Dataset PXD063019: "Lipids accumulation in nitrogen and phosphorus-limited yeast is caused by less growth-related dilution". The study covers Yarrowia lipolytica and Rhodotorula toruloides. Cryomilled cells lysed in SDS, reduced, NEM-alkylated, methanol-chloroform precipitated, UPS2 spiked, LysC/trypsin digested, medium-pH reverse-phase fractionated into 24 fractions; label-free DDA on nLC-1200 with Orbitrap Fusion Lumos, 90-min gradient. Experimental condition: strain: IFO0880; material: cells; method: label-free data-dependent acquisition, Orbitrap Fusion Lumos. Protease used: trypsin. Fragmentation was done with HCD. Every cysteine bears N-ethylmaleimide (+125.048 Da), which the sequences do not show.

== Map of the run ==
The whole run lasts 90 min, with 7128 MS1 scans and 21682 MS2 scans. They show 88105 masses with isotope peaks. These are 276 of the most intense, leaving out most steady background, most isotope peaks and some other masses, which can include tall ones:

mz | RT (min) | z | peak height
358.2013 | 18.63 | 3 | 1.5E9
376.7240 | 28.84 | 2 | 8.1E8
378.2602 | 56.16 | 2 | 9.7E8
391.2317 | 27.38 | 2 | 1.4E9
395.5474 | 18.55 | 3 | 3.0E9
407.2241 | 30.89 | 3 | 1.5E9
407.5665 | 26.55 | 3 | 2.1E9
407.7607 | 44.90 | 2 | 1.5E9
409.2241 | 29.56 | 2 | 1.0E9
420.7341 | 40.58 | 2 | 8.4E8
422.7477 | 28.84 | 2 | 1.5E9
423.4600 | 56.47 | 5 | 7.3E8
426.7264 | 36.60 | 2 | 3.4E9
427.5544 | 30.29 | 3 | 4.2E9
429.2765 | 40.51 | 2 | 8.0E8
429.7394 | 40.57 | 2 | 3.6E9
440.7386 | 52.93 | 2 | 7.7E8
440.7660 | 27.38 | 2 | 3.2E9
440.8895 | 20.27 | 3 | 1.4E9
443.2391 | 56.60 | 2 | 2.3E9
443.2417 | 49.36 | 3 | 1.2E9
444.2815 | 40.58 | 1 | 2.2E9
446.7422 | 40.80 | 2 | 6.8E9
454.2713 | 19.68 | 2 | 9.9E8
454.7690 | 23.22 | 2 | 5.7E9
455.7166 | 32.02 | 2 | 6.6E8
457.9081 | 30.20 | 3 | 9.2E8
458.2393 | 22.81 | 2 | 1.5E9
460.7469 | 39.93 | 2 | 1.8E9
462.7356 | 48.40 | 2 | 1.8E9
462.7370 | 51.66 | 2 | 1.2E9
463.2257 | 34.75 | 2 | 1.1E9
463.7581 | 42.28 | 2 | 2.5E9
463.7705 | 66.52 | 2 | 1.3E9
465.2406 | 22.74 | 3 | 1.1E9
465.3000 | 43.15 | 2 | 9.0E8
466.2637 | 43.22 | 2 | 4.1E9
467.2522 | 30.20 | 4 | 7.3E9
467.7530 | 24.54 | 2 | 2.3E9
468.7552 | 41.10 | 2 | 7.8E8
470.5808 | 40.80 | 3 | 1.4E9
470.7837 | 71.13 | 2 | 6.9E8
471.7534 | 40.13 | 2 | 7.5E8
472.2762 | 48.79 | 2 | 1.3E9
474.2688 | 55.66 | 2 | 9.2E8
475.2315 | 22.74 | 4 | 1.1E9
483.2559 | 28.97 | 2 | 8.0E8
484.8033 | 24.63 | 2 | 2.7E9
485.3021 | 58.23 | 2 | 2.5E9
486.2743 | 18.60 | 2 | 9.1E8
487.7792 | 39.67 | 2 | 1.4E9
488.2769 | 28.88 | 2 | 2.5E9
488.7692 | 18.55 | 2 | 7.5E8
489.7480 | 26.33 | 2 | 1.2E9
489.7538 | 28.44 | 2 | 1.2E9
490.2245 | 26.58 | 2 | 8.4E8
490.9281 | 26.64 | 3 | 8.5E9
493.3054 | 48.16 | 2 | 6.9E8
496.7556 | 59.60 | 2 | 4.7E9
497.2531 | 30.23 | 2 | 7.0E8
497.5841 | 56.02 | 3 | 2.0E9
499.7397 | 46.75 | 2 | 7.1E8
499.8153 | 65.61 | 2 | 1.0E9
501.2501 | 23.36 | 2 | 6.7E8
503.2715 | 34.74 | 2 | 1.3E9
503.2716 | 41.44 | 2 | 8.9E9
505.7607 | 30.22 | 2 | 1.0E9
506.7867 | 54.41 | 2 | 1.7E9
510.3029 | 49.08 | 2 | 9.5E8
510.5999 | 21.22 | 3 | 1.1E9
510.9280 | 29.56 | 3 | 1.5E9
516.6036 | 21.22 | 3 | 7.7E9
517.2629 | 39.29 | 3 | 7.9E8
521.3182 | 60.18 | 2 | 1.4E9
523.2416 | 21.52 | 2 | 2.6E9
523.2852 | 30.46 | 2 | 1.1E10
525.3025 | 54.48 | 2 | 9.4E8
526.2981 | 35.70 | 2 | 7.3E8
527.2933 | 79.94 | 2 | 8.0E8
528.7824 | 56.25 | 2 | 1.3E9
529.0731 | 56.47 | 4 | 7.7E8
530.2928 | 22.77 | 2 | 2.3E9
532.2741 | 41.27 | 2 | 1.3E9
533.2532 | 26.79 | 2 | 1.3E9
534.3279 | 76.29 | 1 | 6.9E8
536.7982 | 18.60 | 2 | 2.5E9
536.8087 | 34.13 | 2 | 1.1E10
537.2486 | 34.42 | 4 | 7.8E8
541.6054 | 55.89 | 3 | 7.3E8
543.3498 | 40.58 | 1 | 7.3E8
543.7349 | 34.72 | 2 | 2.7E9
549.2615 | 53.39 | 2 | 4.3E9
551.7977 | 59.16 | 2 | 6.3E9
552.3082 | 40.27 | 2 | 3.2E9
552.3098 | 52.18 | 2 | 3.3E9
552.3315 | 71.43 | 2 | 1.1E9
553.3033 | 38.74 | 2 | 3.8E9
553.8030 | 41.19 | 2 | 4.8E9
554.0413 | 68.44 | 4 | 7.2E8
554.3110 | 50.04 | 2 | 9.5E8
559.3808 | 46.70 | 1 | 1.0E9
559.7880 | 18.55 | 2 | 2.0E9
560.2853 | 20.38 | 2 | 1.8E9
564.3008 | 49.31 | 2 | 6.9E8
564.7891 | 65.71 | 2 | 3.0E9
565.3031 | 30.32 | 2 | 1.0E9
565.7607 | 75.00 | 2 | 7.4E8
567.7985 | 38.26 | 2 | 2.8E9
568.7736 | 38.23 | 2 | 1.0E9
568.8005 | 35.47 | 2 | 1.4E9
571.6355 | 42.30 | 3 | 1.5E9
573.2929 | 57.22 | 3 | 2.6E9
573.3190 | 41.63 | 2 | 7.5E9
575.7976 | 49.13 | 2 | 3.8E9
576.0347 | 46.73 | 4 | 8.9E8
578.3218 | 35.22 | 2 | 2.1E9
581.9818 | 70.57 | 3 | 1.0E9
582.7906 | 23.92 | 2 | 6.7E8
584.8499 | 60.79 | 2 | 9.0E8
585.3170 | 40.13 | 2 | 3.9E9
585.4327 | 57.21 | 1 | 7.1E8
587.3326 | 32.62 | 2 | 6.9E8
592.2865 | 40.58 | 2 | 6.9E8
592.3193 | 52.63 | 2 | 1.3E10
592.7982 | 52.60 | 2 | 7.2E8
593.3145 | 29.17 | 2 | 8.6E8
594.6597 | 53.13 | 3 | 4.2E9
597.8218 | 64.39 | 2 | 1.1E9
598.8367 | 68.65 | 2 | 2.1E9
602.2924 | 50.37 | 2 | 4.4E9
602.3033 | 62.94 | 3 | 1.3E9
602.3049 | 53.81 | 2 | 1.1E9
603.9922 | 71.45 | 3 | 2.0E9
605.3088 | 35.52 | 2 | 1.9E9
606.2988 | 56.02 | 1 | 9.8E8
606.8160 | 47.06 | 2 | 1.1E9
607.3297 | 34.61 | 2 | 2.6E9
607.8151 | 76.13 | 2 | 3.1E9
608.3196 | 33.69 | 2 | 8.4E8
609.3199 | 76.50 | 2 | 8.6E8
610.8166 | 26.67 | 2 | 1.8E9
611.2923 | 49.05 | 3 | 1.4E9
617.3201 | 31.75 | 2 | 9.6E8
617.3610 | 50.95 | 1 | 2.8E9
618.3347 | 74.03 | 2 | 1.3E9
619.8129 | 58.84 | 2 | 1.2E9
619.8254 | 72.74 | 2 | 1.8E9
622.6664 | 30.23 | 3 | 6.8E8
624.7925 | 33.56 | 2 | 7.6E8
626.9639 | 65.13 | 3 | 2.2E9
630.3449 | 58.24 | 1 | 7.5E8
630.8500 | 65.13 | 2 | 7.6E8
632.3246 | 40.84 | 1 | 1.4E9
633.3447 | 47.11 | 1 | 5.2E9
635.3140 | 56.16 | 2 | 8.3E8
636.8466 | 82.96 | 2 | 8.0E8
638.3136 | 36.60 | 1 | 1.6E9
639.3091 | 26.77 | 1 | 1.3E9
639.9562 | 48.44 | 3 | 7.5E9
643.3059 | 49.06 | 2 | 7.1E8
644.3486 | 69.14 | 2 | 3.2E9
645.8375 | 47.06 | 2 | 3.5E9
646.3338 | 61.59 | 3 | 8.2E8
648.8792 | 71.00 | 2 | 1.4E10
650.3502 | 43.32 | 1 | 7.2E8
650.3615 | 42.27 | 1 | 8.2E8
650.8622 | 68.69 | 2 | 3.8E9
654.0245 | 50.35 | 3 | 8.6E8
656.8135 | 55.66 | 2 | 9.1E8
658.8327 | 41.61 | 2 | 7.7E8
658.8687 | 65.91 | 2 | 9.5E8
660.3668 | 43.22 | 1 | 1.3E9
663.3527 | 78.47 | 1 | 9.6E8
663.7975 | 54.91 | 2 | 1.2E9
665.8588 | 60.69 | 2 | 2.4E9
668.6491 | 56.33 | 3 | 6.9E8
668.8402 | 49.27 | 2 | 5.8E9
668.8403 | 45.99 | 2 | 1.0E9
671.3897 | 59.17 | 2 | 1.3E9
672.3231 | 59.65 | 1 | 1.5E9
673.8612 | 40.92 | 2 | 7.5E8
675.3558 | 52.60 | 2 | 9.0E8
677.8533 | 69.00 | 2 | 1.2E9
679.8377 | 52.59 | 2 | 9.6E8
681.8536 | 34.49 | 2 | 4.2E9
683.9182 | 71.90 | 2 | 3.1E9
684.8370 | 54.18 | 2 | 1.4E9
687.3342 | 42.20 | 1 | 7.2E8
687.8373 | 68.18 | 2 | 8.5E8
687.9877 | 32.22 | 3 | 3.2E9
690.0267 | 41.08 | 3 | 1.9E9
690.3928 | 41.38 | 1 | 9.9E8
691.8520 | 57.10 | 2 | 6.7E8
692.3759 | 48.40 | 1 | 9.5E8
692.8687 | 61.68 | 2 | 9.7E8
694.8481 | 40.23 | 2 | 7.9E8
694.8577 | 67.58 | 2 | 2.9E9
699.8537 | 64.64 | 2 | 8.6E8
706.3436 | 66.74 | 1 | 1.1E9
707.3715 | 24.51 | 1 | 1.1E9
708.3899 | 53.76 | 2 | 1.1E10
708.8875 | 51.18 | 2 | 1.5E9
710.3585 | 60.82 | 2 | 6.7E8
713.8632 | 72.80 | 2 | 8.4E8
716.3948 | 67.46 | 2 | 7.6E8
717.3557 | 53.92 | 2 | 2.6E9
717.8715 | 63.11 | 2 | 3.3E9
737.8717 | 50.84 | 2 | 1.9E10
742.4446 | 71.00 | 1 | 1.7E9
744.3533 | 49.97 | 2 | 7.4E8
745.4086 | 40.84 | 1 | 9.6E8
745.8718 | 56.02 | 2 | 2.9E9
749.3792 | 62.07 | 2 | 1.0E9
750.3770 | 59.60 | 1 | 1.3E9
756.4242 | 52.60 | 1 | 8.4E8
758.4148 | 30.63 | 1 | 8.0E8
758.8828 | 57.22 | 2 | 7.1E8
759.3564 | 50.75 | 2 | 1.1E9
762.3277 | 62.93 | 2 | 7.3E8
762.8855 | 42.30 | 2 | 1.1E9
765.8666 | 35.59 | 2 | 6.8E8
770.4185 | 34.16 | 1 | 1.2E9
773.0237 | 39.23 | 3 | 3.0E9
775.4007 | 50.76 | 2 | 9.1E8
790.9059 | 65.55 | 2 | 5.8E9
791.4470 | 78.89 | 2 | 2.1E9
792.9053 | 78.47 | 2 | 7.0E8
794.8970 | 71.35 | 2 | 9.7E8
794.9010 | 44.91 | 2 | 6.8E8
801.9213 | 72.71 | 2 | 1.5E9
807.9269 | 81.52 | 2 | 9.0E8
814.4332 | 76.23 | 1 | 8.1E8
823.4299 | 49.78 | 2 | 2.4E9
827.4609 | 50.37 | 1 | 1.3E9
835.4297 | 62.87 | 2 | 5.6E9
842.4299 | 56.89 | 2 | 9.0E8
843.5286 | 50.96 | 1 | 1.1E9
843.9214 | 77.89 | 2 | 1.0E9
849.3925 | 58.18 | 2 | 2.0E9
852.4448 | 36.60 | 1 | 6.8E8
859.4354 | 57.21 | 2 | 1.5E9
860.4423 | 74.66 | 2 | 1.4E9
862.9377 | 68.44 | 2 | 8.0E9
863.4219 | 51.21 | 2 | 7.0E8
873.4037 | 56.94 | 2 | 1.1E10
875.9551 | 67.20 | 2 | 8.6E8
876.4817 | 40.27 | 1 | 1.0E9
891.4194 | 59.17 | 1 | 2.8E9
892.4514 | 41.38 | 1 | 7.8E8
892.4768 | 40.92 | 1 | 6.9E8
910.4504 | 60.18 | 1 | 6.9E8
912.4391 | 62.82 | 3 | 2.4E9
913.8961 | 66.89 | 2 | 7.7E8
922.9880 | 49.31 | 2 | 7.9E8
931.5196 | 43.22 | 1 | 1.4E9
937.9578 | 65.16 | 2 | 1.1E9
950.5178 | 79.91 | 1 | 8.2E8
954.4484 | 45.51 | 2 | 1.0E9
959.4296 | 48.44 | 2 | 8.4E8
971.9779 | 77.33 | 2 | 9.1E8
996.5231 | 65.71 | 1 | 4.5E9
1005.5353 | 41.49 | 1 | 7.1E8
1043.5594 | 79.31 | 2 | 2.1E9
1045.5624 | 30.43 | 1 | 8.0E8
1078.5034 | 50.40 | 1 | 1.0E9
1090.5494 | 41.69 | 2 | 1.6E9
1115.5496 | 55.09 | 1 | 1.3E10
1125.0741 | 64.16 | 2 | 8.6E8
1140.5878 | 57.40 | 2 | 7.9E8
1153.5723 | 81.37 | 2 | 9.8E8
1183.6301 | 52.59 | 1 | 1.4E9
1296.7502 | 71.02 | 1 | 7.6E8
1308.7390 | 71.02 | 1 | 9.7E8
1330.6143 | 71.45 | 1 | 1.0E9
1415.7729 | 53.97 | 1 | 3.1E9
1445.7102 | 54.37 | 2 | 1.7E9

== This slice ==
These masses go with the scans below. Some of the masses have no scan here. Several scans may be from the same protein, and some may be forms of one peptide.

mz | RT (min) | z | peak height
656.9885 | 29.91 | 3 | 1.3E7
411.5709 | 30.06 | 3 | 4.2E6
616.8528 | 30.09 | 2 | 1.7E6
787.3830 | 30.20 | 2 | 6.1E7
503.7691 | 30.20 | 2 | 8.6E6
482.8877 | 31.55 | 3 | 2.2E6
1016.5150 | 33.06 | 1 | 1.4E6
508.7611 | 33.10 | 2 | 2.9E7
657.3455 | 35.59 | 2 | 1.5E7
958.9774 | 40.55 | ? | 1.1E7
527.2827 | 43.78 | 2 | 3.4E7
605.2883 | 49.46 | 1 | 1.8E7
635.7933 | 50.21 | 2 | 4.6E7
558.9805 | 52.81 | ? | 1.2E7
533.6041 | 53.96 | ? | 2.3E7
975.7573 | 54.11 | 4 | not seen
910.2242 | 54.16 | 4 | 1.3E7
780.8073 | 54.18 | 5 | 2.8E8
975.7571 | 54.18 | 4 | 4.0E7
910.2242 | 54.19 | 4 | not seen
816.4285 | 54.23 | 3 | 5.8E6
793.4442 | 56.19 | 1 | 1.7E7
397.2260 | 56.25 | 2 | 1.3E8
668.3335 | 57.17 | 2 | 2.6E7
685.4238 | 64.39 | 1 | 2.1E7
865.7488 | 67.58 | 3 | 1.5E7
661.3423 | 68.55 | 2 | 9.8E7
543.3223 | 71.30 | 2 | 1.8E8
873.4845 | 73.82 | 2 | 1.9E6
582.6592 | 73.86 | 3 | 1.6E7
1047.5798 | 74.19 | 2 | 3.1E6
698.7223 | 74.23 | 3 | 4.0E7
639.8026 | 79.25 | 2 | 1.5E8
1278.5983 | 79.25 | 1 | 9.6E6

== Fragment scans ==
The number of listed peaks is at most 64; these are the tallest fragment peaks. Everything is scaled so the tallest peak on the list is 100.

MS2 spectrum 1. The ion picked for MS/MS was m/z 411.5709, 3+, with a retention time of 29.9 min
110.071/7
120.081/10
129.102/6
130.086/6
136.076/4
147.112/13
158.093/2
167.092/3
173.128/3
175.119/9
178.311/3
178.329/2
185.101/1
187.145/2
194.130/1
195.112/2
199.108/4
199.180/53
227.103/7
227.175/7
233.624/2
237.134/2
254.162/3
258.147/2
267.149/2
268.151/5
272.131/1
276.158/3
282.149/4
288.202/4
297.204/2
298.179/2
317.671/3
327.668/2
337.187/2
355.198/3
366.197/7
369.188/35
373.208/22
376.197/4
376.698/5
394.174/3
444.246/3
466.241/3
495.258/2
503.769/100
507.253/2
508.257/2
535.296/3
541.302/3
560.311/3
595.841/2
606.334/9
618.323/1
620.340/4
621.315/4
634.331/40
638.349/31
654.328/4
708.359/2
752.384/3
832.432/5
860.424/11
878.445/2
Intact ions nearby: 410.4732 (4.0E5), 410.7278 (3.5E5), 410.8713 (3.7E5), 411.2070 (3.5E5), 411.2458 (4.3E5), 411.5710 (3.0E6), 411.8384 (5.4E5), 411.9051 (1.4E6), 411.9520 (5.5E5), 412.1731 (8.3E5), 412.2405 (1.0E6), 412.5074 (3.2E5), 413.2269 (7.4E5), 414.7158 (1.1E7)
What it could be:
* LIPRDPPAPEK	almost certain
Explained peaks: 503.769 y9++; 199.180 a2; 634.331 internal PRDPPA; 369.188 internal PRD; 638.349 y6; 373.208 y3; 147.112 y1; 227.103 internal PE; 227.175 b2; 130.086 y1-NH3; 129.102 y1-H2O; 199.108 internal PE-CO; 620.340 y6-H2O; 254.162 internal PR; 560.311 y10++; 444.246 y4; 276.158 y2; 466.241 internal PRDP; 541.302 y5; 355.198 y3-H2O; 258.147 y2-H2O; 495.258 y9-NH3++; 195.112 internal PP; 298.179 b5++

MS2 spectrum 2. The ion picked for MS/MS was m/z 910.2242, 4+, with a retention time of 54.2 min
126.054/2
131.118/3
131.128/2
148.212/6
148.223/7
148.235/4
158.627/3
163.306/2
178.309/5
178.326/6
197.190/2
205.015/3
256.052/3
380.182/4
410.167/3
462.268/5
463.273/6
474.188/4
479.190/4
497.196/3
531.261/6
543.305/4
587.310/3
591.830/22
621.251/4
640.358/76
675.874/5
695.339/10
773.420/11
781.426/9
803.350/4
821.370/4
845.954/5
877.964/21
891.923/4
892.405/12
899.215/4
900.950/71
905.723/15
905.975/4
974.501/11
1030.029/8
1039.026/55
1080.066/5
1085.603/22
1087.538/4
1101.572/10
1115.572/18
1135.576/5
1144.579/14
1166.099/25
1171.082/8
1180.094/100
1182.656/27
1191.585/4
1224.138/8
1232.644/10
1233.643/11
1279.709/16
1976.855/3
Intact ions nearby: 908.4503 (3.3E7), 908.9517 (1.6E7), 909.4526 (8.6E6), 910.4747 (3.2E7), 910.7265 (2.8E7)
What it could be:
* EPPVRQPAASSAPFVRPSSDPNAPPPSKPPTMSLK	highly likely
Explained peaks: 1180.094 b23++; 640.358 y12++; 1039.026 b20++; 1182.656 y11; 591.830 y11++; 1085.603 y10; 877.964 y34++++; 1279.709 y12; 905.723 p-H2O++++; 1144.579 b22++; 773.420 y7; 974.501 y19++; 781.426 y15++; 1171.082 b23-H2O++; 1030.029 b20-H2O++; 1224.138 y23++; 1135.576 b22-H2O++; 845.954 b16++; 675.874 y13++; 905.975 p-NH3++++; 543.305 y10++; 587.310 b12-H2O++

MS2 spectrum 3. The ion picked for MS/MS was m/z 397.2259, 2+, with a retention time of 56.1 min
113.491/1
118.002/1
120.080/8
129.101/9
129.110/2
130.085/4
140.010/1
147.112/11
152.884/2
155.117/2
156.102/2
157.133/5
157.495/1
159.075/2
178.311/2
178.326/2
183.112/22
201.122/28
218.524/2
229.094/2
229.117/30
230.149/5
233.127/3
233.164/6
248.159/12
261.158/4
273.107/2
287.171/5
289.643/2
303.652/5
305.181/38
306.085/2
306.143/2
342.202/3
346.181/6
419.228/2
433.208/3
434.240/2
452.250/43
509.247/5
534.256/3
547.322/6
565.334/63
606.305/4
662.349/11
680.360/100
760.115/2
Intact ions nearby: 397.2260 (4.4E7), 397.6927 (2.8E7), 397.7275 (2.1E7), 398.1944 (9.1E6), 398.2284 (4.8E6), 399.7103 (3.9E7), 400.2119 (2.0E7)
What it could be:
* LDLFGTK	almost certain
Explained peaks: 680.360 y6; 565.334 y5; 452.250 y4; 305.181 y3; 229.117 b2; 201.122 a2; 248.159 y2; 147.112 y1; 662.349 y6-H2O; 129.101 y1-H2O; 120.080 F immonium; 547.322 y5-H2O; 233.164 internal LF-CO; 287.171 y3-H2O; 230.149 y2-H2O; 130.085 y1-NH3; 261.158 internal LF; 433.208 internal DLFG; 342.202 b3; 434.240 y4-H2O; 306.143 internal FGT; 419.228 internal LFGT; 159.075 internal GT

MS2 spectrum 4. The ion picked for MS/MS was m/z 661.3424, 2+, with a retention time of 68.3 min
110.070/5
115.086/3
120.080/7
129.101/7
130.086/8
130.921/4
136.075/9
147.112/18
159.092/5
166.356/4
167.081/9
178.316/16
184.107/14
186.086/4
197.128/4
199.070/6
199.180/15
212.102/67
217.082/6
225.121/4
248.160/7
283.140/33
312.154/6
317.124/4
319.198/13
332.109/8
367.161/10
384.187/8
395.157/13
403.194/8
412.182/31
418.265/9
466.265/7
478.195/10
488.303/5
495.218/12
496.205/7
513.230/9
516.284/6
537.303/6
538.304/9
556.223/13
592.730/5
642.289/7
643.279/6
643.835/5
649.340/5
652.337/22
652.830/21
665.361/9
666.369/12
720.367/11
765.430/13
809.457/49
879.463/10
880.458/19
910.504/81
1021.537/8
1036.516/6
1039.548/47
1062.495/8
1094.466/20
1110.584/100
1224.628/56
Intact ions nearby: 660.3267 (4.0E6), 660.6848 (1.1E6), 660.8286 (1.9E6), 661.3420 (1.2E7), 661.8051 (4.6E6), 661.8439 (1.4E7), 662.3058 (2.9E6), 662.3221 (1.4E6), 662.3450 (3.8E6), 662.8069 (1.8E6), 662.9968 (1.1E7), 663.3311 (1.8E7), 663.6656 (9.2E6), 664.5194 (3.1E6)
What it could be:
* PNAETFPFSAIK	almost certain
Explained peaks: 1110.584 y10; 910.504 y8; 212.102 b2; 1224.628 y11; 809.457 y7; 1039.548 y9; 283.140 b3; 412.182 b4; 652.337 p-H2O++; 652.830 p-NH3++; 147.112 y1; 184.107 a2; 395.157 b4-NH3; 495.218 b5-H2O; 418.265 y4; 513.230 b5; 384.187 a4; 1062.495 b10; 130.086 y1-NH3; 1021.537 y9-H2O; 496.205 b5-NH3; 120.080 F immonium; 129.101 y1-H2O; 642.289 b6-H2O; 643.279 b6-NH3; 516.284 internal PFSAI; 186.086 internal NA

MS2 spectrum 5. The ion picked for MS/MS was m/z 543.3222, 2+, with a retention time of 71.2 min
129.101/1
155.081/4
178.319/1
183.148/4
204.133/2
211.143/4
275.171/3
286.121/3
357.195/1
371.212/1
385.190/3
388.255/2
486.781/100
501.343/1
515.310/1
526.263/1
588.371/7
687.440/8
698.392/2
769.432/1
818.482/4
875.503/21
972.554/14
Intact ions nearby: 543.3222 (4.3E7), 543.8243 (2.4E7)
What it could be:
* IPGMVSLLAGK	almost certain
Explained peaks: 486.781 y10++; 875.503 y9; 972.554 y10; 687.440 y7; 588.371 y6; 818.482 y8; 183.148 a2; 211.143 b2; 155.081 internal PG; 286.121 internal PGM; 385.190 internal PGMV; 275.171 y3; 204.133 y2; 698.392 b7; 388.255 y4; 129.101 y1-H2O; 501.343 y5

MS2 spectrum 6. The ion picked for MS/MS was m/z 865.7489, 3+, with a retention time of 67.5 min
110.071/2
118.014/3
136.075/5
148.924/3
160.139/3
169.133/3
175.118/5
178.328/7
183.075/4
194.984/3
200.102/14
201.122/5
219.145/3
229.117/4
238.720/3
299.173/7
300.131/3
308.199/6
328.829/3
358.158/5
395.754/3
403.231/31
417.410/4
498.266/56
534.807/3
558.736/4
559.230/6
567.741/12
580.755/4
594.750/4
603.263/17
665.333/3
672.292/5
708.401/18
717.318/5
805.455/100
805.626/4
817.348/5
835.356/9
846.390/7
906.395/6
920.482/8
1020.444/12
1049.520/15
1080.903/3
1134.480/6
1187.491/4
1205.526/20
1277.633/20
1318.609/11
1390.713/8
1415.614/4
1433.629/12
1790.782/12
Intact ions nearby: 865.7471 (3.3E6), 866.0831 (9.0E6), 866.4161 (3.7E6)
What it could be:
* EYEHLYANNAIDIEDPPLPPER	almost certain
Explained peaks: 805.455 y7; 498.266 y4; 403.231 y7++; 1277.633 y11; 1205.526 b10; 708.401 y6; 603.263 b10++; 1049.520 y9; 1790.782 b15; 567.741 b9++; 1020.444 b8; 1433.629 b12; 1318.609 b11; 835.356 b6; 1390.713 y12; 920.482 y8; 299.173 internal NAI; 1134.480 b9; 308.199 internal PPL; 906.395 b7; 559.230 b9-NH3++; 817.348 b6-H2O; 672.292 b5; 136.075 Y immonium; 201.122 internal ID-CO; 175.118 y1; 717.318 b12++; 358.158 internal DIE; 594.750 b10-NH3++; 1415.614 b12-H2O; 558.736 b9-H2O++; 229.117 internal ID; 300.131 internal ANN; 110.071 H immonium

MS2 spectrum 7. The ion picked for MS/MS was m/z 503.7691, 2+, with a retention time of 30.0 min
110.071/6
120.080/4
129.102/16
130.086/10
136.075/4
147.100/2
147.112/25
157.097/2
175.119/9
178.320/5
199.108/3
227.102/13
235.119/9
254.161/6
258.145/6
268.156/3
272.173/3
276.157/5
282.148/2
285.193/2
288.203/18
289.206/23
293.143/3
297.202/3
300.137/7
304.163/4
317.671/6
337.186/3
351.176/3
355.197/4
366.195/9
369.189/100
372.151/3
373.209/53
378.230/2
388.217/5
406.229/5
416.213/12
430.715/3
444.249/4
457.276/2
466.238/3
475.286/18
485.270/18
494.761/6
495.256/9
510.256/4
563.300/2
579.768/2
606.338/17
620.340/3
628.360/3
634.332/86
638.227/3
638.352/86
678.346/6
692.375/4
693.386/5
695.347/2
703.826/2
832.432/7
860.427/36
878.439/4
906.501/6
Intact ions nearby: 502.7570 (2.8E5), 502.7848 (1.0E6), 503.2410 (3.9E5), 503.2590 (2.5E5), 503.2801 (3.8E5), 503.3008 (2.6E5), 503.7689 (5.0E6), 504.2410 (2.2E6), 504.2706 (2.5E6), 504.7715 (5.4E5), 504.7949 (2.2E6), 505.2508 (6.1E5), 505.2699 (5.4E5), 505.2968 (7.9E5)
Against scan 1, this peptide measures about 226.17 Da lighter. Shared peaks include that scan's y1, y2, y3, y4 and y6.
What it could be:
* PRDPPAPEK	almost certain
Explained peaks: 369.189 b3; 638.352 y6; 634.332 b6; 373.209 y3; 860.427 b8; 147.112 y1; 606.338 a6; 129.102 y1-H2O; 227.102 internal PE; 130.086 y1-NH3; 366.195 b7++; 495.256 p-NH3++; 832.432 a8; 254.161 b2; 494.761 p-H2O++; 317.671 b6++; 258.145 y2-H2O; 276.157 y2; 355.197 y3-H2O; 444.249 y4; 351.176 b3-H2O; 430.715 b8++; 620.340 y6-H2O; 199.108 internal PE-CO; 466.238 b4; 282.148 b5++; 563.300 b5

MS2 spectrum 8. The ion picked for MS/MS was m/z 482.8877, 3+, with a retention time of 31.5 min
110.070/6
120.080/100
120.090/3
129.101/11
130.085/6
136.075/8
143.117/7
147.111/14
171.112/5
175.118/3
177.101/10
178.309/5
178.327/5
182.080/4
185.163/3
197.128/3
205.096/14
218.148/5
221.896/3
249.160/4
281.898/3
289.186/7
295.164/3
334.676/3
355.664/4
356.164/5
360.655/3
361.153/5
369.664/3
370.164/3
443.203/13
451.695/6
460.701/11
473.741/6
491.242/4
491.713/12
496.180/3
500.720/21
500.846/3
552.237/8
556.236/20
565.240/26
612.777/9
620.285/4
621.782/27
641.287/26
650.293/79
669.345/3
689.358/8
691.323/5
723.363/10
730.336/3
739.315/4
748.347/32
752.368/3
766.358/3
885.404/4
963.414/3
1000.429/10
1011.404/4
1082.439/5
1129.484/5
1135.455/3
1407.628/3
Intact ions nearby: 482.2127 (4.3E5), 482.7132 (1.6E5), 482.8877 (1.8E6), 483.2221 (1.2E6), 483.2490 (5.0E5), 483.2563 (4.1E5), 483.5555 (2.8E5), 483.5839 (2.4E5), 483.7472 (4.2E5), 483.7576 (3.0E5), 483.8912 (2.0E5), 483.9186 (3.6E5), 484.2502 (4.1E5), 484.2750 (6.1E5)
What it could be:
* FGLEDHGAESDAAK	almost certain
Explained peaks: 120.080 F immonium; 650.293 y13++; 748.347 y8; 621.782 y12++; 565.240 y11++; 641.287 y13-H2O++; 500.720 y10++; 556.236 y11-H2O++; 205.096 b2; 147.111 y1; 443.203 y9++; 491.713 y10-H2O++; 129.101 y1-H2O; 177.101 a2; 1000.429 y10; 612.777 y12-H2O++; 143.117 internal GL-CO; 289.186 y3; 110.070 H immonium; 130.085 y1-NH3; 218.148 y2; 171.112 internal GL; 691.323 y7; 1129.484 y11; 620.285 y6; 885.404 y9; 491.242 y5; 730.336 y8-H2O; 369.664 b7-H2O++

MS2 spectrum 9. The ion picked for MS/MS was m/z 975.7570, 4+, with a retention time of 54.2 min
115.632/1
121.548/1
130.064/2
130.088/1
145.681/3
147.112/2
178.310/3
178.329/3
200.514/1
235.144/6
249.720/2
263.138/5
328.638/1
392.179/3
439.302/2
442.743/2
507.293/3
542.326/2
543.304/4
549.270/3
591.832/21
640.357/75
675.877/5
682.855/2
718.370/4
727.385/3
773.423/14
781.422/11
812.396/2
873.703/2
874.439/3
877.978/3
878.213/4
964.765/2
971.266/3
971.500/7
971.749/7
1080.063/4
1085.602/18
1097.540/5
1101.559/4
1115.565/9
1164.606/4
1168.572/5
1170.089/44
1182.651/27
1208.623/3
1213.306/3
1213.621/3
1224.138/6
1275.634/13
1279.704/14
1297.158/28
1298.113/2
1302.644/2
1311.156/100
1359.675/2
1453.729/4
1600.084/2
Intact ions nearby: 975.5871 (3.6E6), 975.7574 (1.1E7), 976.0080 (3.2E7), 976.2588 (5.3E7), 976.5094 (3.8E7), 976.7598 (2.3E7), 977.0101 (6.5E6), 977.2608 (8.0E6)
Against scan 2, this peptide measures about 262.13 Da heavier. The peaks in common include that scan's y10++, y11, y11++, y12, y12++, y13++, y15++ and y23++. Shifted by that mass, divided by the ion's charge: scan 2's b20++ to 1170.089 (b22++ here), b22++ to 1275.634 (b24++ here), b23++ to 1311.156 (b25++ here).
What it could be:
* VYEPPVRQPAASSAPFVRPSSDPNAPPPSKPPTMSLK	highly likely
Explained peaks: 1311.156 b25++; 640.357 y12++; 1170.089 b22++; 1182.651 y11; 591.832 y11++; 1085.602 y10; 773.423 y7; 1279.704 y12; 1275.634 b24++; 781.422 y15++; 971.500 b28+++; 235.144 a2; 1224.138 y23++; 263.138 b2; 675.877 y13++; 543.304 y10++; 1453.729 b14; 718.370 b14-H2O++; 874.439 b25+++; 507.293 internal PPPSK; 1213.306 y35+++; 971.266 p-H2O++++; 392.179 b3; 727.385 b14++; 1208.623 b11; 1359.675 b26++; 1302.644 b25-NH3++; 147.112 y1; 682.855 b13-H2O++; 442.743 y8-NH3++; 130.088 y1-NH3

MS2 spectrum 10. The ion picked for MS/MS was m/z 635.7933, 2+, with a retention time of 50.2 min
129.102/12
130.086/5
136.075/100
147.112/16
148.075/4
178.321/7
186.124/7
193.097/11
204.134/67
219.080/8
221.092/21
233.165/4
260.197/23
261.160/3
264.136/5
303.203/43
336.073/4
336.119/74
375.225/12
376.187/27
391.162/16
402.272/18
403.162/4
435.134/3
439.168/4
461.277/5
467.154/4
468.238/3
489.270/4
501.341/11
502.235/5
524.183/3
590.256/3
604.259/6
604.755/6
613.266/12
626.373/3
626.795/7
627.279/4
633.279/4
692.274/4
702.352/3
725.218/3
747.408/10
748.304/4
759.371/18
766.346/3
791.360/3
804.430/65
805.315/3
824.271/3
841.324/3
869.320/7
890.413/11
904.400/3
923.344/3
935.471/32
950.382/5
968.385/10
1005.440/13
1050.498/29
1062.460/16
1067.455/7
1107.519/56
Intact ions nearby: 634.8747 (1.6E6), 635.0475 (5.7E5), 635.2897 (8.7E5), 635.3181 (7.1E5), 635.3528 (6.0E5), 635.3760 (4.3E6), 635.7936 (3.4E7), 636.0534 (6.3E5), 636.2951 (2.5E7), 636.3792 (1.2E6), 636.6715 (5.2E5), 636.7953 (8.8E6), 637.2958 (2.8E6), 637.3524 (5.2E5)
What it could be: no confident match

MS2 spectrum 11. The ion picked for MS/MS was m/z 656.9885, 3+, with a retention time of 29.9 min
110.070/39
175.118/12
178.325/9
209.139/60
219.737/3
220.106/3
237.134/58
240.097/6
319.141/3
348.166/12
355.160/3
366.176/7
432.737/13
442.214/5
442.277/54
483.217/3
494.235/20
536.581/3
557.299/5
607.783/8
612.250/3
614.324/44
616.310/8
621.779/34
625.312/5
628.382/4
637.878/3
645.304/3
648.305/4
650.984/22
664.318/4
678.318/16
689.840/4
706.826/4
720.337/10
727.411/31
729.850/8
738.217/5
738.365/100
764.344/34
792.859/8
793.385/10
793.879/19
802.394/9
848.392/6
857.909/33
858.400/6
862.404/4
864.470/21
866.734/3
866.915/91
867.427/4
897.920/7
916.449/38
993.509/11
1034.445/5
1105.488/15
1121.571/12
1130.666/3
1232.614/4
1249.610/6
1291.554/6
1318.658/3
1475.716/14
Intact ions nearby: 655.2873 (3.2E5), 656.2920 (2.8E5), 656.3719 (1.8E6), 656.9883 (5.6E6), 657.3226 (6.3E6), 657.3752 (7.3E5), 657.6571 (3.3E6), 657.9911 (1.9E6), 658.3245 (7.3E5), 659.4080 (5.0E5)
What it could be:
* HVEQPEQQEHLGDGPIR	almost certain
Explained peaks: 738.365 y13++; 866.915 y15++; 209.139 a2; 237.134 b2; 442.277 y4; 614.324 y6; 110.070 H immonium; 916.449 y16++; 621.779 b10++; 764.344 b13++; 857.909 y15-H2O++; 727.411 y7; 650.984 p-H2O+++; 864.470 y8; 494.235 b4; 793.879 y14-NH3++; 678.318 b11++; 1105.488 b9; 1475.716 y13; 432.737 y8++; 175.118 y1; 348.166 b3-H2O; 1121.571 y10; 993.509 y9; 720.337 b6; 793.385 y14-H2O++; 802.394 y14++; 729.850 y13-NH3++; 616.310 y11-H2O++; 792.859 b14++; 366.176 b3; 897.920 b16++; 848.392 b7; 1249.610 y11; 858.400 y15-NH3++; 557.299 y5; 625.312 y11++; 1232.614 y11-NH3; 689.840 y12++; 706.826 b12++; 355.160 internal EQP; 483.217 internal QPEQ

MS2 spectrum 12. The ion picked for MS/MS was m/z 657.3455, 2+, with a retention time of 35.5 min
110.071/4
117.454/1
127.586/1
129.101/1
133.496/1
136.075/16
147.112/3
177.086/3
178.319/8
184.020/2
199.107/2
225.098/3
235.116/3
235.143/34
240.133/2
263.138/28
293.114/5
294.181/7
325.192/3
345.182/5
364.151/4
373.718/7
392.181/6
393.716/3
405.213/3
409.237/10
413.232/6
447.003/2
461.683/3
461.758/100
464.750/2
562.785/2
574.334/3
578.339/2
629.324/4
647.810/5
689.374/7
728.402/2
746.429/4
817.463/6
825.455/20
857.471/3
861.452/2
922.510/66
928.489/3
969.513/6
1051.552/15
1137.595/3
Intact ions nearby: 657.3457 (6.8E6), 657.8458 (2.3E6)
What it could be:
* VYEPPVRQPAAS	almost certain
Explained peaks: 461.758 y9++; 922.510 y9; 235.143 a2; 263.138 b2; 825.455 y8; 136.075 Y immonium; 1051.552 y10; 294.181 internal PPV; 392.181 b3; 413.232 y8++; 969.513 b8; 293.114 internal YE; 1137.595 b10; 177.086 y2; 728.402 y7; 578.339 internal PPVRQ; 240.133 internal PAA

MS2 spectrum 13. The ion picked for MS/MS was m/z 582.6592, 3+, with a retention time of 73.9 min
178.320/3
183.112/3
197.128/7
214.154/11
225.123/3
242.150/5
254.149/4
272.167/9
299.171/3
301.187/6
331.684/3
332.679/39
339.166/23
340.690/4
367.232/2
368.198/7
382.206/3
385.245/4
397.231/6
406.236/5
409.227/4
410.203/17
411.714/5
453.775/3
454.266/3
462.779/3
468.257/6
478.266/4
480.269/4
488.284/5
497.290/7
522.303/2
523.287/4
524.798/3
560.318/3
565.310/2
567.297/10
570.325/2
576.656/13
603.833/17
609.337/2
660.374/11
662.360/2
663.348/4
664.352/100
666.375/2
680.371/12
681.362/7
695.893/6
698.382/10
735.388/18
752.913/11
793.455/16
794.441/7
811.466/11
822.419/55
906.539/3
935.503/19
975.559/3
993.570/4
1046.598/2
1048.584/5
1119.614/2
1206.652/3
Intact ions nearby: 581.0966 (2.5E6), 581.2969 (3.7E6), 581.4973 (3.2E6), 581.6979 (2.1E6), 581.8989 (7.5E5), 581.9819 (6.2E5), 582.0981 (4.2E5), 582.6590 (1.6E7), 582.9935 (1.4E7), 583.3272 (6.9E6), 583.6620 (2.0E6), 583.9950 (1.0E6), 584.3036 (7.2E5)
What it could be:
* QLNALSALLSAPSAHPR	almost certain
Explained peaks: 664.352 y6; 822.419 y8; 332.679 y6++; 339.166 b3-NH3; 935.503 y9; 735.388 y7; 410.203 b4-NH3; 603.833 y12++; 793.455 b8-H2O; 576.656 p-H2O+++; 680.371 b7-H2O; 811.466 b8; 214.154 a2; 752.913 y15++; 660.374 y13++; 698.382 b7; 567.297 y5; 368.198 y7++; 794.441 b8-NH3; 681.362 b7-NH3; 468.257 y9++; 695.893 y14++; 411.714 y8++; 242.150 b2; 1048.584 y10; 409.227 y3; 523.287 b5-NH3; 993.570 b10-H2O; 480.269 y4; 385.245 internal LSAL; 524.798 y10++; 560.318 y11++; 225.123 b2-NH3; 906.539 b9-H2O; 299.171 internal LNA; 1206.652 y12; 522.303 b5-H2O; 609.337 b6-H2O

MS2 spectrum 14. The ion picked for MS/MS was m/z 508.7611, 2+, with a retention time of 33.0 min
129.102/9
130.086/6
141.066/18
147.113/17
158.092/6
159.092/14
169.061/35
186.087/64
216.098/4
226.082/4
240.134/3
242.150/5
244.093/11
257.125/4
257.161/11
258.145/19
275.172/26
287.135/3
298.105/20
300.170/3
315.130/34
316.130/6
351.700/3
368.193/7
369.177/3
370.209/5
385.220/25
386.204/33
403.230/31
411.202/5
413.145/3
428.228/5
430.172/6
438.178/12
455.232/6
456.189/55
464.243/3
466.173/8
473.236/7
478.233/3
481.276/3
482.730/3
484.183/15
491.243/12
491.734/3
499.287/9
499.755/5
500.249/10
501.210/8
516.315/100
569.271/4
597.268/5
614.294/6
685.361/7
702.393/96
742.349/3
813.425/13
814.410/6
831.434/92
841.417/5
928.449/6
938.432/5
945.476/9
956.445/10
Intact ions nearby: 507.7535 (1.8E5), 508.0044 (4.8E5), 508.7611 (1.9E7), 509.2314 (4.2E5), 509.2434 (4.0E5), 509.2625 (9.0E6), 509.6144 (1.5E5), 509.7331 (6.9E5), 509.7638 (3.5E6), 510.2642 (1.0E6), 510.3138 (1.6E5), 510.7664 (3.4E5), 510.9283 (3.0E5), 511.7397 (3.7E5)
What it could be:
* ANEWLQQK	almost certain
Explained peaks: 516.315 y4; 702.393 y5; 831.434 y6; 186.087 b2; 169.061 b2-NH3; 315.130 b3; 386.204 y3-NH3; 403.230 y3; 275.172 y2; 385.220 y3-H2O; 298.105 b3-NH3; 258.145 y2-NH3; 147.113 y1; 484.183 b4-NH3; 159.092 W immonium; 813.425 y6-H2O; 257.161 y2-H2O; 244.093 internal NE; 500.249 p-NH3++; 499.287 y4-NH3; 129.102 y1-H2O; 945.476 y7; 501.210 b4; 685.361 y5-NH3; 158.092 a2; 614.294 b5; 430.172 internal NEW; 130.086 y1-NH3; 814.410 y6-NH3; 928.449 y7-NH3; 316.130 internal EW; 597.268 b5-NH3; 428.228 internal WLQ; 370.209 internal LQQ; 499.755 p-H2O++; 242.150 internal LQ; 257.125 internal QQ; 226.082 internal NE-H2O; 216.098 internal NE-CO; 351.700 y5++; 287.135 a3; 742.349 b6; 300.170 internal WL; 464.243 y7-H2O++

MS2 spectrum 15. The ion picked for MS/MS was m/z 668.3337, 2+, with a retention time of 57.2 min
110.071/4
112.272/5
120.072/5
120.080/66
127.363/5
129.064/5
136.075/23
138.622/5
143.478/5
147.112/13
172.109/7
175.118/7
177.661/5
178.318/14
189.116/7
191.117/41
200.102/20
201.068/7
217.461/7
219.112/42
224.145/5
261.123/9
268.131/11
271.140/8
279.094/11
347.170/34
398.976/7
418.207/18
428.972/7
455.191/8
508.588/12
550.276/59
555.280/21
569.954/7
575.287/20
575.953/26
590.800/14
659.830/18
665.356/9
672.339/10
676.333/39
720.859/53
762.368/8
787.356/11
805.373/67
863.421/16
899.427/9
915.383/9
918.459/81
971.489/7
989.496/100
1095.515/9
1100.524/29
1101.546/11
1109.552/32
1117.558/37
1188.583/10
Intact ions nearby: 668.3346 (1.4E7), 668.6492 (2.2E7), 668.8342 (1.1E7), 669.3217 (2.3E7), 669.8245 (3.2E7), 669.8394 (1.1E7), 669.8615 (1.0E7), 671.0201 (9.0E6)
What it could be:
* FAQALETSCIK	almost certain
Explained peaks: 989.496 y8; 918.459 y7; 805.373 y6; 120.080 F immonium; 550.276 y9-H2O++; 219.112 b2; 191.117 a2; 676.333 y5; 1117.558 y9; 347.170 b3; 1100.524 y9-NH3; 575.287 y4; 200.102 internal AQ; 418.207 b4; 147.112 y1; 787.356 y6-H2O; 1188.583 y10; 271.140 internal AQA; 971.489 y8-H2O; 172.109 internal AQ-CO

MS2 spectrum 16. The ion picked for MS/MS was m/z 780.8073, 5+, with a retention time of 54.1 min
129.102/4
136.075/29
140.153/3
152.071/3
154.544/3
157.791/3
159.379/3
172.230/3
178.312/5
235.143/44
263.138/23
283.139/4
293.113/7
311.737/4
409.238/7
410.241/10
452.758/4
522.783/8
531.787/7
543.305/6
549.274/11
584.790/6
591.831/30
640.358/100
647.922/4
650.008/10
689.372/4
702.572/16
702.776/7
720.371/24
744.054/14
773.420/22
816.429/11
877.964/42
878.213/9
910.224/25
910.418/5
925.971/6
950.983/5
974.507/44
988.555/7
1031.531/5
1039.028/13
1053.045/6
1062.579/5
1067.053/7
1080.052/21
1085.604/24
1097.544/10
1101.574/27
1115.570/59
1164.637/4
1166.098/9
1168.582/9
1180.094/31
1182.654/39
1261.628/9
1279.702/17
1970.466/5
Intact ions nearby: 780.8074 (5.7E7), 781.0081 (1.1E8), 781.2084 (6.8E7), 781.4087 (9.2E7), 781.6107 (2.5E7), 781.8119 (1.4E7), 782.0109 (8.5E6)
Same neutral mass as scan 9, at another charge and at about the same time. Shared peaks include scan 9's b2, y7, y10, y10++, y11, y11++, y12 and y12++.
What it could be:
* VYEPPVRQPAASSAPFVRPSSDPNAPPPSKPPTMSLK	highly likely
Explained peaks: 640.358 y12++; 974.507 y19++; 235.143 a2; 1182.654 y11; 591.831 y11++; 136.075 Y immonium; 1085.604 y10; 263.138 b2; 773.420 y7; 1279.702 y12; 702.572 y34^5; 816.429 y23+++; 410.241 internal PPSK; 650.008 y19+++; 988.555 y9; 702.776 y34^5 M+1; 293.113 internal YE; 543.305 y10++; 925.971 y18++; 1164.637 y11-H2O; 283.139 internal PNA; 129.102 y1-H2O

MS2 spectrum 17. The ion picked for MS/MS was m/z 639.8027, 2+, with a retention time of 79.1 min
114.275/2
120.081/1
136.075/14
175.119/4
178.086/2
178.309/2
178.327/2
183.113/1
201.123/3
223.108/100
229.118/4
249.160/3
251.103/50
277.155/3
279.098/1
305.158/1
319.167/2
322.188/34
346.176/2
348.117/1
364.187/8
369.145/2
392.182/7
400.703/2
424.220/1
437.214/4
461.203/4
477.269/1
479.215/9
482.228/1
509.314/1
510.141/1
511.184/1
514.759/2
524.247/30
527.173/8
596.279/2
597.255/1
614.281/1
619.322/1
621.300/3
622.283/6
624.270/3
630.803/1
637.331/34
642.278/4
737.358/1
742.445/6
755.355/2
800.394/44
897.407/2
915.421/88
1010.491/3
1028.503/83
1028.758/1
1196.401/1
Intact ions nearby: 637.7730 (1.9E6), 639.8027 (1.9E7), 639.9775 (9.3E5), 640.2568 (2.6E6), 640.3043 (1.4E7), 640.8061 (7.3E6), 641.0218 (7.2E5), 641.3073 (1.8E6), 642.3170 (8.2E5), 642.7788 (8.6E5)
What it could be:
* SYLDYLSDFR	almost certain
Explained peaks: 223.108 a2; 915.421 y7; 1028.503 y8; 251.103 b2; 800.394 y6; 322.188 y2; 637.331 y5; 524.247 y4; 136.075 Y immonium; 479.215 b4; 364.187 b3; 392.182 internal YLD; 229.118 internal LD; 437.214 y3; 461.203 b4-H2O; 175.119 y1; 642.278 b5; 624.270 b5-H2O; 249.160 internal YL-CO; 201.123 internal LS; 1010.491 y8-H2O; 277.155 internal YL; 346.176 b3-H2O; 897.407 y7-H2O; 514.759 y8++; 319.167 y5++; 400.703 y6++; 755.355 b6; 120.081 F immonium; 630.803 p-H2O++; 305.158 y2-NH3; 279.098 internal DY; 183.113 internal LS-H2O; 619.322 y5-H2O; 614.281 a5

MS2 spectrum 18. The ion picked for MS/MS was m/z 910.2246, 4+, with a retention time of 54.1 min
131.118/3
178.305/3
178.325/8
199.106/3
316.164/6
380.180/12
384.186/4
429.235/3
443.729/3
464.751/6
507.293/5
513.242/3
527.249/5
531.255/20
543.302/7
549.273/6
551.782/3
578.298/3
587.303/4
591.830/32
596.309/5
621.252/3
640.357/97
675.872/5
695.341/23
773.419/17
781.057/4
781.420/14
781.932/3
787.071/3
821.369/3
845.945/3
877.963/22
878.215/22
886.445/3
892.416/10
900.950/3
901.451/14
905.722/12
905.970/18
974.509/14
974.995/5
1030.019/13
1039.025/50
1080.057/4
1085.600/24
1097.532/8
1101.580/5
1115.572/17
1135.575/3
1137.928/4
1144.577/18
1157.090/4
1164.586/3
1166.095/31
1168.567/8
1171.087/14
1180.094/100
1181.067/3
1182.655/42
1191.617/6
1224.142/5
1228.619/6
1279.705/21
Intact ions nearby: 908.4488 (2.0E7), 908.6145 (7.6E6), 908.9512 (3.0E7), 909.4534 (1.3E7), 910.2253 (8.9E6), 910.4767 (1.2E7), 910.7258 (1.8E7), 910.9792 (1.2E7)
The same precursor as scan 2 and at about the same time. Recurring here: that scan's y11++, y12, y12++, y13++, y15++, y19++, y23++ and y34++++.
What it could be:
* EPPVRQPAASSAPFVRPSSDPNAPPPSKPPTMSLK	highly likely
Explained peaks: 1180.094 b23++; 640.357 y12++; 1039.025 b20++; 1182.655 y11; 591.830 y11++; 1085.600 y10; 878.215 y34++++ M+1; 877.963 y34++++; 1279.705 y12; 1144.577 b22++; 905.970 p-NH3++++; 773.419 y7; 974.509 y19++; 1171.087 b23-H2O++; 781.420 y15++; 1030.019 b20-H2O++; 905.722 p-H2O++++; 543.302 y10++; 464.751 b9-H2O++; 1228.619 b24++; 1191.617 b12; 316.164 internal APF; 1224.142 y23++; 596.309 b12++; 675.872 y13++; 507.293 internal PPPSK; 1137.928 y33+++; 587.303 b12-H2O++; 1164.586 b34+++; 1135.575 b22-H2O++; 845.945 b16++; 199.106 a2; 429.235 b8-H2O++; 787.071 b23+++; 551.782 b11-H2O++

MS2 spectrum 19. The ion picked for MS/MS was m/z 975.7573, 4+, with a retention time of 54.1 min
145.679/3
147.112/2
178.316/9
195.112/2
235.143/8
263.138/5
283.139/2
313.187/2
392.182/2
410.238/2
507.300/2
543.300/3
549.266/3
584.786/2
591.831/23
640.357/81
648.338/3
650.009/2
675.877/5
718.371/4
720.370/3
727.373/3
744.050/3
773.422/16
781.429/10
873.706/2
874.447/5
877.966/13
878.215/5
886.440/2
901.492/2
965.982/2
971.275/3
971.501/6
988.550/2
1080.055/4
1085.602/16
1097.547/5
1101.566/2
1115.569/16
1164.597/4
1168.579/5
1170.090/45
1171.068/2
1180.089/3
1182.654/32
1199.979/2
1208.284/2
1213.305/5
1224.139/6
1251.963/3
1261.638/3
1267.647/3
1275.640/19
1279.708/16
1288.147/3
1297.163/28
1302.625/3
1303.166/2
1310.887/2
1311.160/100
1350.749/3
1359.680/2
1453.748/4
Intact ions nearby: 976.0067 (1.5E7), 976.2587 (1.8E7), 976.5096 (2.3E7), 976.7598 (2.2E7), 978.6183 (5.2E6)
The same neutral mass as scan 16, at another charge and at about the same time. Recurring here: scan 16's y9, y10, y10++, y11, y11++, y12, y12++ and y19+++.
What it could be:
* VYEPPVRQPAASSAPFVRPSSDPNAPPPSKPPTMSLK	highly likely
Explained peaks: 1311.160 b25++; 640.357 y12++; 1170.090 b22++; 1182.654 y11; 591.831 y11++; 1275.640 b24++; 773.422 y7; 1085.602 y10; 1279.708 y12; 877.966 y34++++; 781.429 y15++; 235.143 a2; 971.501 b28+++; 1224.139 y23++; 675.877 y13++; 263.138 b2; 878.215 y34++++ M+1; 874.447 b25+++; 1213.305 y35+++; 1453.748 b14; 718.371 b14-H2O++; 727.373 b14++; 648.338 b12++; 1302.625 b25-NH3++; 1251.963 b36+++; 543.300 y10++; 1267.647 y36+++; 1350.749 y13; 988.550 y9; 1359.680 b26++; 650.009 y19+++; 392.182 b3; 410.238 internal PPSK; 195.112 internal PP; 147.112 y1; 1303.166 y25++; 313.187 internal PSK; 283.139 internal PNA; 965.982 y19-NH3++

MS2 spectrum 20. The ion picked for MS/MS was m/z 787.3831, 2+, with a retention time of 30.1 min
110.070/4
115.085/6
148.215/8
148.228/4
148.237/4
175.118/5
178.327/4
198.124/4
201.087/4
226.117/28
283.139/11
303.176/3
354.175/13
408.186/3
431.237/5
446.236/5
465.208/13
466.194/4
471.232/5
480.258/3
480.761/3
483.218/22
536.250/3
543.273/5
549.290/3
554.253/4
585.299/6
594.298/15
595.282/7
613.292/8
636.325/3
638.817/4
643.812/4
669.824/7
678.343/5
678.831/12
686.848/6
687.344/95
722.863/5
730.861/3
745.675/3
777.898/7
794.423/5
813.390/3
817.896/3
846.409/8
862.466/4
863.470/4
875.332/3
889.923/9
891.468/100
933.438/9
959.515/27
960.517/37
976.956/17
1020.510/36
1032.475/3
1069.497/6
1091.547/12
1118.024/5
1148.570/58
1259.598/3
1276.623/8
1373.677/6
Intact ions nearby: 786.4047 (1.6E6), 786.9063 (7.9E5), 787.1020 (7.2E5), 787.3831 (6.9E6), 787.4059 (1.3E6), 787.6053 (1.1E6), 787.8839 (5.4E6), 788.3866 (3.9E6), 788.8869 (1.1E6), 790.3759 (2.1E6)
What it could be:
* EAPQGAEPTVYQQR	almost certain
Explained peaks: 891.468 y7; 687.344 y12++; 1148.570 y10; 1020.510 y8; 226.117 internal PQ; 483.218 b5; 594.298 y4; 465.208 b5-H2O; 354.175 internal APQG; 1091.547 y9; 678.831 y12-NH3++; 283.139 internal PQG; 1276.623 y11; 1373.677 y12; 175.118 y1; 678.343 y12-H2O++; 431.237 y3; 794.423 y6; 722.863 y13++; 446.236 y7++; 466.194 b5-NH3; 201.087 b2; 198.124 internal PQ-CO; 638.817 y11++; 554.253 b6; 536.250 b6-H2O; 408.186 b4-H2O; 1259.598 y11-NH3; 303.176 y2

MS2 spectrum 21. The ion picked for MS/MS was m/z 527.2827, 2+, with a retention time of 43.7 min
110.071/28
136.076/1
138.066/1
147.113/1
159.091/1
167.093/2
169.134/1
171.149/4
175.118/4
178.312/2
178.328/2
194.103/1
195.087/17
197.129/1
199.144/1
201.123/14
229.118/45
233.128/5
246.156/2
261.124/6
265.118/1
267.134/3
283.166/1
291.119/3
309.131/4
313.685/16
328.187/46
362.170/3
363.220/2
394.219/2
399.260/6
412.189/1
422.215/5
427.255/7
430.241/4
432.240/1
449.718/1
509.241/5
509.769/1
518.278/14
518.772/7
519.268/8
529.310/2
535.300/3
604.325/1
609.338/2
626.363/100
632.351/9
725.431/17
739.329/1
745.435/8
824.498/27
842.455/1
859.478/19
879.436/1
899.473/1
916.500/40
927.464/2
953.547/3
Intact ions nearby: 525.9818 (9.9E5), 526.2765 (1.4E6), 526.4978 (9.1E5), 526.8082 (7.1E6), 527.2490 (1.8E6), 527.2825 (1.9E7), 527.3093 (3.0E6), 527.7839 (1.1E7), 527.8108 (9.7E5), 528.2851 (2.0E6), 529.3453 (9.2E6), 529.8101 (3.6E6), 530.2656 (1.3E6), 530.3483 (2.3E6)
What it could be:
* HGNLISWAR	almost certain
Explained peaks: 916.500 y8; 110.071 H immonium; 859.478 y7; 195.087 b2; 518.278 p-H2O++; 632.351 y5; 519.268 y4; 745.435 y6; 518.772 p-NH3++; 422.215 b4; 175.118 y1; 430.241 y7++; 309.131 b3; 291.119 b3-H2O; 535.300 b5; 246.156 y2; 167.093 a2; 394.219 a4; 842.455 y7-NH3; 432.240 y3; 159.091 W immonium; 899.473 y8-NH3; 604.325 b6-H2O
Another precursor seems to contribute: VEVVPVGPTR, charge 2, m/z 526.81; its peaks: 229.118 b2; 328.187 b3; 427.255 b4; 529.310 y5; 626.363 y6; 725.431 y7; 824.498 y8; 953.547 y9

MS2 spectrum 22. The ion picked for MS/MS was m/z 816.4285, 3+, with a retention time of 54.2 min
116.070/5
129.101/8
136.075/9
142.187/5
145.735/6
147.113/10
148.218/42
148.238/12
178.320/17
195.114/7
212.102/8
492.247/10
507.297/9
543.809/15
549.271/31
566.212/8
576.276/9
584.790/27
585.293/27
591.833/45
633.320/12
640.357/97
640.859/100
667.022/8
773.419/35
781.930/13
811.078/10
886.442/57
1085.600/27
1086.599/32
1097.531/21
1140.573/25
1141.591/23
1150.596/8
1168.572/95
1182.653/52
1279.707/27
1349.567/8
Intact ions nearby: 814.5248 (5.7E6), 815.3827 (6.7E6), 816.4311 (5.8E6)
Compared with scan 2, the neutral mass is about 1190.60 Da lighter. Shared peaks include that scan's y7, y10, y11, y11++, y12 and y12++. Shifted by that mass, divided by the ion's charge: that scan's b22++ to 549.271 (b10++ here), b23++ to 584.790 (b11++ here).
What it could be:
* PFVRPSSDPNAPPPSKPPTMSLK	highly likely
Explained peaks: 640.859 y12++ M+1; 640.357 y12++; 1168.572 b11; 886.442 b8; 1182.653 y11; 591.833 y11++; 773.419 y7; 1086.599 y10 M+1; 549.271 b10++; 585.293 b11++ M+1; 1085.600 y10; 584.790 b11++; 1279.707 y12; 1140.573 a11; 1097.531 b10; 633.320 b12++; 147.113 y1; 492.247 b9++; 576.276 b11-NH3++; 129.101 y1-H2O; 212.102 internal PN; 195.114 internal PP

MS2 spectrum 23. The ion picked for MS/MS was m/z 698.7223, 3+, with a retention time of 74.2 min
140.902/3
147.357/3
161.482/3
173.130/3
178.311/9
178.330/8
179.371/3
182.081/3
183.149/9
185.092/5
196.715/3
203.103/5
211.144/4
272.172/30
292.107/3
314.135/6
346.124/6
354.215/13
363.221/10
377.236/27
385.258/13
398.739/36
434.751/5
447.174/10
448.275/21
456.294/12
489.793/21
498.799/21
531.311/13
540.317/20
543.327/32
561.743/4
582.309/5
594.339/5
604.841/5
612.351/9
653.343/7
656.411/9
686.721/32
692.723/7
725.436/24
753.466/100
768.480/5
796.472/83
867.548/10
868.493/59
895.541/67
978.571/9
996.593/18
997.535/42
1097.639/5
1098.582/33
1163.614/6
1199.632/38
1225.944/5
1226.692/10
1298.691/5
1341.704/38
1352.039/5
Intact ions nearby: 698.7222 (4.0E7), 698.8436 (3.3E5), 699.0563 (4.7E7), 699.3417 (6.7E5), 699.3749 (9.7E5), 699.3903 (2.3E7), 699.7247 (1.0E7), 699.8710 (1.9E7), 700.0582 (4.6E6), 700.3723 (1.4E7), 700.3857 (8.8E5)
What it could be:
* RPSALSLAVTTEDPISALPR	almost certain
Explained peaks: 753.466 y7; 796.472 b8; 895.541 b9; 868.493 y8; 997.535 y9; 1341.704 b13; 1199.632 y11; 398.739 b8++; 1098.582 y10; 543.327 y5; 272.172 y2; 377.236 y7++; 725.436 b7; 498.799 b10++; 448.275 b9++; 489.793 b10-H2O++; 540.317 b11-H2O++; 996.593 b10; 385.258 y3; 354.215 b7-H2O++; 456.294 y4; 447.174 internal TTED; 867.548 a9; 1226.692 b12; 363.221 b7++; 183.149 internal PI-CO; 612.351 b6; 978.571 b10-H2O; 656.411 y6; 692.723 p-H2O+++; 346.124 internal TED; 1097.639 b11; 203.103 internal TT; 1298.691 y12; 604.841 b12-H2O++; 185.092 internal PS; 768.480 a8; 434.751 y8++; 594.339 b6-H2O; 211.144 internal PI

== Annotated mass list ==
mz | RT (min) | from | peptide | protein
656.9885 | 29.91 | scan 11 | HVEQPEQQEHLGDGPIR | Nicotinate phosphoribosyltransferase (A0A0K3CKI7)
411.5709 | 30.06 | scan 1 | LIPRDPPAPEK | FGENESH: predicted gene_1.177 protein (A0A0K3CB07)
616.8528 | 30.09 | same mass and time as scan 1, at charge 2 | LIPRDPPAPEK | FGENESH: predicted gene_1.177 protein (A0A0K3CB07)
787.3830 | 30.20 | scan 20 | EAPQGAEPTVYQQR | GAF domain-containing protein (A0A0K3CAH2)
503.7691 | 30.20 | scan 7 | PRDPPAPEK | FGENESH: predicted gene_1.177 protein (A0A0K3CB07)
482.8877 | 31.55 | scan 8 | FGLEDHGAESDAAK | Nicotinate phosphoribosyltransferase (A0A0K3CKI7)
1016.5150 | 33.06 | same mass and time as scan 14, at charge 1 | ANEWLQQK | UNG1
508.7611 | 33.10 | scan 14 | ANEWLQQK | UNG1
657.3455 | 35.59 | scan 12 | VYEPPVRQPAAS | Eukaryotic peptide chain release factor GTP-binding subunit (A0A2T0A2M1)
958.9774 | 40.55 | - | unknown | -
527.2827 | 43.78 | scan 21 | HGNLISWAR | UNG1
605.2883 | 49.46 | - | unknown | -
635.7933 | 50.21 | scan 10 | unknown | -
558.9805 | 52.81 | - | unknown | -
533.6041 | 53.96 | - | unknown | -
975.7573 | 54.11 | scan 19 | VYEPPVRQPAASSAPFVRPSSDPNAPPPSKPPTMSLK | Eukaryotic peptide chain release factor GTP-binding subunit (A0A2T0A2M1)
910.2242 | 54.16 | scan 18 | EPPVRQPAASSAPFVRPSSDPNAPPPSKPPTMSLK | Eukaryotic peptide chain release factor GTP-binding subunit (A0A2T0A2M1)
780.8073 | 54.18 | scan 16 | VYEPPVRQPAASSAPFVRPSSDPNAPPPSKPPTMSLK | Eukaryotic peptide chain release factor GTP-binding subunit (A0A2T0A2M1)
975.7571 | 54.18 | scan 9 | VYEPPVRQPAASSAPFVRPSSDPNAPPPSKPPTMSLK | Eukaryotic peptide chain release factor GTP-binding subunit (A0A2T0A2M1)
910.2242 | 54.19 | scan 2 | EPPVRQPAASSAPFVRPSSDPNAPPPSKPPTMSLK | Eukaryotic peptide chain release factor GTP-binding subunit (A0A2T0A2M1)
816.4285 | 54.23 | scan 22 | PFVRPSSDPNAPPPSKPPTMSLK | Eukaryotic peptide chain release factor GTP-binding subunit (A0A2T0A2M1)
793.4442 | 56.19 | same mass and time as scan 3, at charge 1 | LDLFGTK | GAF domain-containing protein (A0A0K3CAH2)
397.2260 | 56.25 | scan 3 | LDLFGTK | GAF domain-containing protein (A0A0K3CAH2)
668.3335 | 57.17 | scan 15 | FAQALETSCIK | GAF domain-containing protein (A0A0K3CAH2)
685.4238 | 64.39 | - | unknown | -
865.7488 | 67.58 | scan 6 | EYEHLYANNAIDIEDPPLPPER | GAF domain-containing protein (A0A0K3CAH2)
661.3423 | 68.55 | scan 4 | PNAETFPFSAIK | BY PROTMAP: gi|472587131|gb|EMS24630.1| kynurenine/2-aminoadipate aminotransferase [Rhodosporidium toruloides NP11] gi|647394683|emb|CDR35916.1| RHTO0S01e10088g1_1 [Rhodosporidium toruloides] (A0A0K3CA58)
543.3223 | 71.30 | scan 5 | IPGMVSLLAGK | BY PROTMAP: gi|472587131|gb|EMS24630.1| kynurenine/2-aminoadipate aminotransferase [Rhodosporidium toruloides NP11] gi|647394683|emb|CDR35916.1| RHTO0S01e10088g1_1 [Rhodosporidium toruloides] (A0A0K3CA58)
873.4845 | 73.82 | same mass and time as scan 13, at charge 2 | QLNALSALLSAPSAHPR | FGENESH: predicted gene_1.177 protein (A0A0K3CB07)
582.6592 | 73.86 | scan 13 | QLNALSALLSAPSAHPR | FGENESH: predicted gene_1.177 protein (A0A0K3CB07)
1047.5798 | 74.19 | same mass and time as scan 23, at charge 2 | RPSALSLAVTTEDPISALPR | GAF domain-containing protein (A0A0K3CAH2)
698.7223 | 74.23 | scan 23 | RPSALSLAVTTEDPISALPR | GAF domain-containing protein (A0A0K3CAH2)
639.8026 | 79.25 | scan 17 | SYLDYLSDFR | Nicotinate phosphoribosyltransferase (A0A0K3CKI7)
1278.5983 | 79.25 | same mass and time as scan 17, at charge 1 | SYLDYLSDFR | Nicotinate phosphoribosyltransferase (A0A0K3CKI7)

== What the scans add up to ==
- Scans 1, 7 and 13: 3 peptides of FGENESH: predicted gene_1.177 protein (FGENESH: predicted gene_1.177, A0A0K3CB07). These scans cover residues 57-73 and 92-102 of its 200 residues.
- Scans 2, 9, 12, 16, 18, 19 and 22: 4 peptides of Eukaryotic peptide chain release factor GTP-binding subunit (AAT19DRAFT_9598, A0A2T0A2M1). These scans cover residues 113-149 of its 724 residues.
- Scans 3, 6, 15, 20 and 23: 5 peptides of GAF domain-containing protein (FGENESH: predicted gene_2.570, A0A0K3CAH2). These scans cover residues 122-157, 177-183, 525-544 and 672-682 of its 686 residues.
- Scans 4 and 5: 2 peptides of BY PROTMAP: gi|472587131|gb|EMS24630.1| kynurenine/2-aminoadipate aminotransferase [Rhodosporidium toruloides NP11] gi|647394683|emb|CDR35916.1| RHTO0S01e10088g1_1 [Rhodosporidium toruloides] (FGENESH: predicted gene_2.440, A0A0K3CA58). These scans cover residues 35-57 of its 441 residues.
- Scans 8, 11 and 17: 3 peptides of Nicotinate phosphoribosyltransferase (FGENESH: predicted gene_12.200, A0A0K3CKI7). These scans cover residues 88-97, 373-389 and 436-449 of its 454 residues.
- Scans 14 and 21: 2 peptides of Uracil-DNA glycosylase (UNG1, A0A0K3CQ39). These scans cover residues 209-217 and 316-323 of its 351 residues.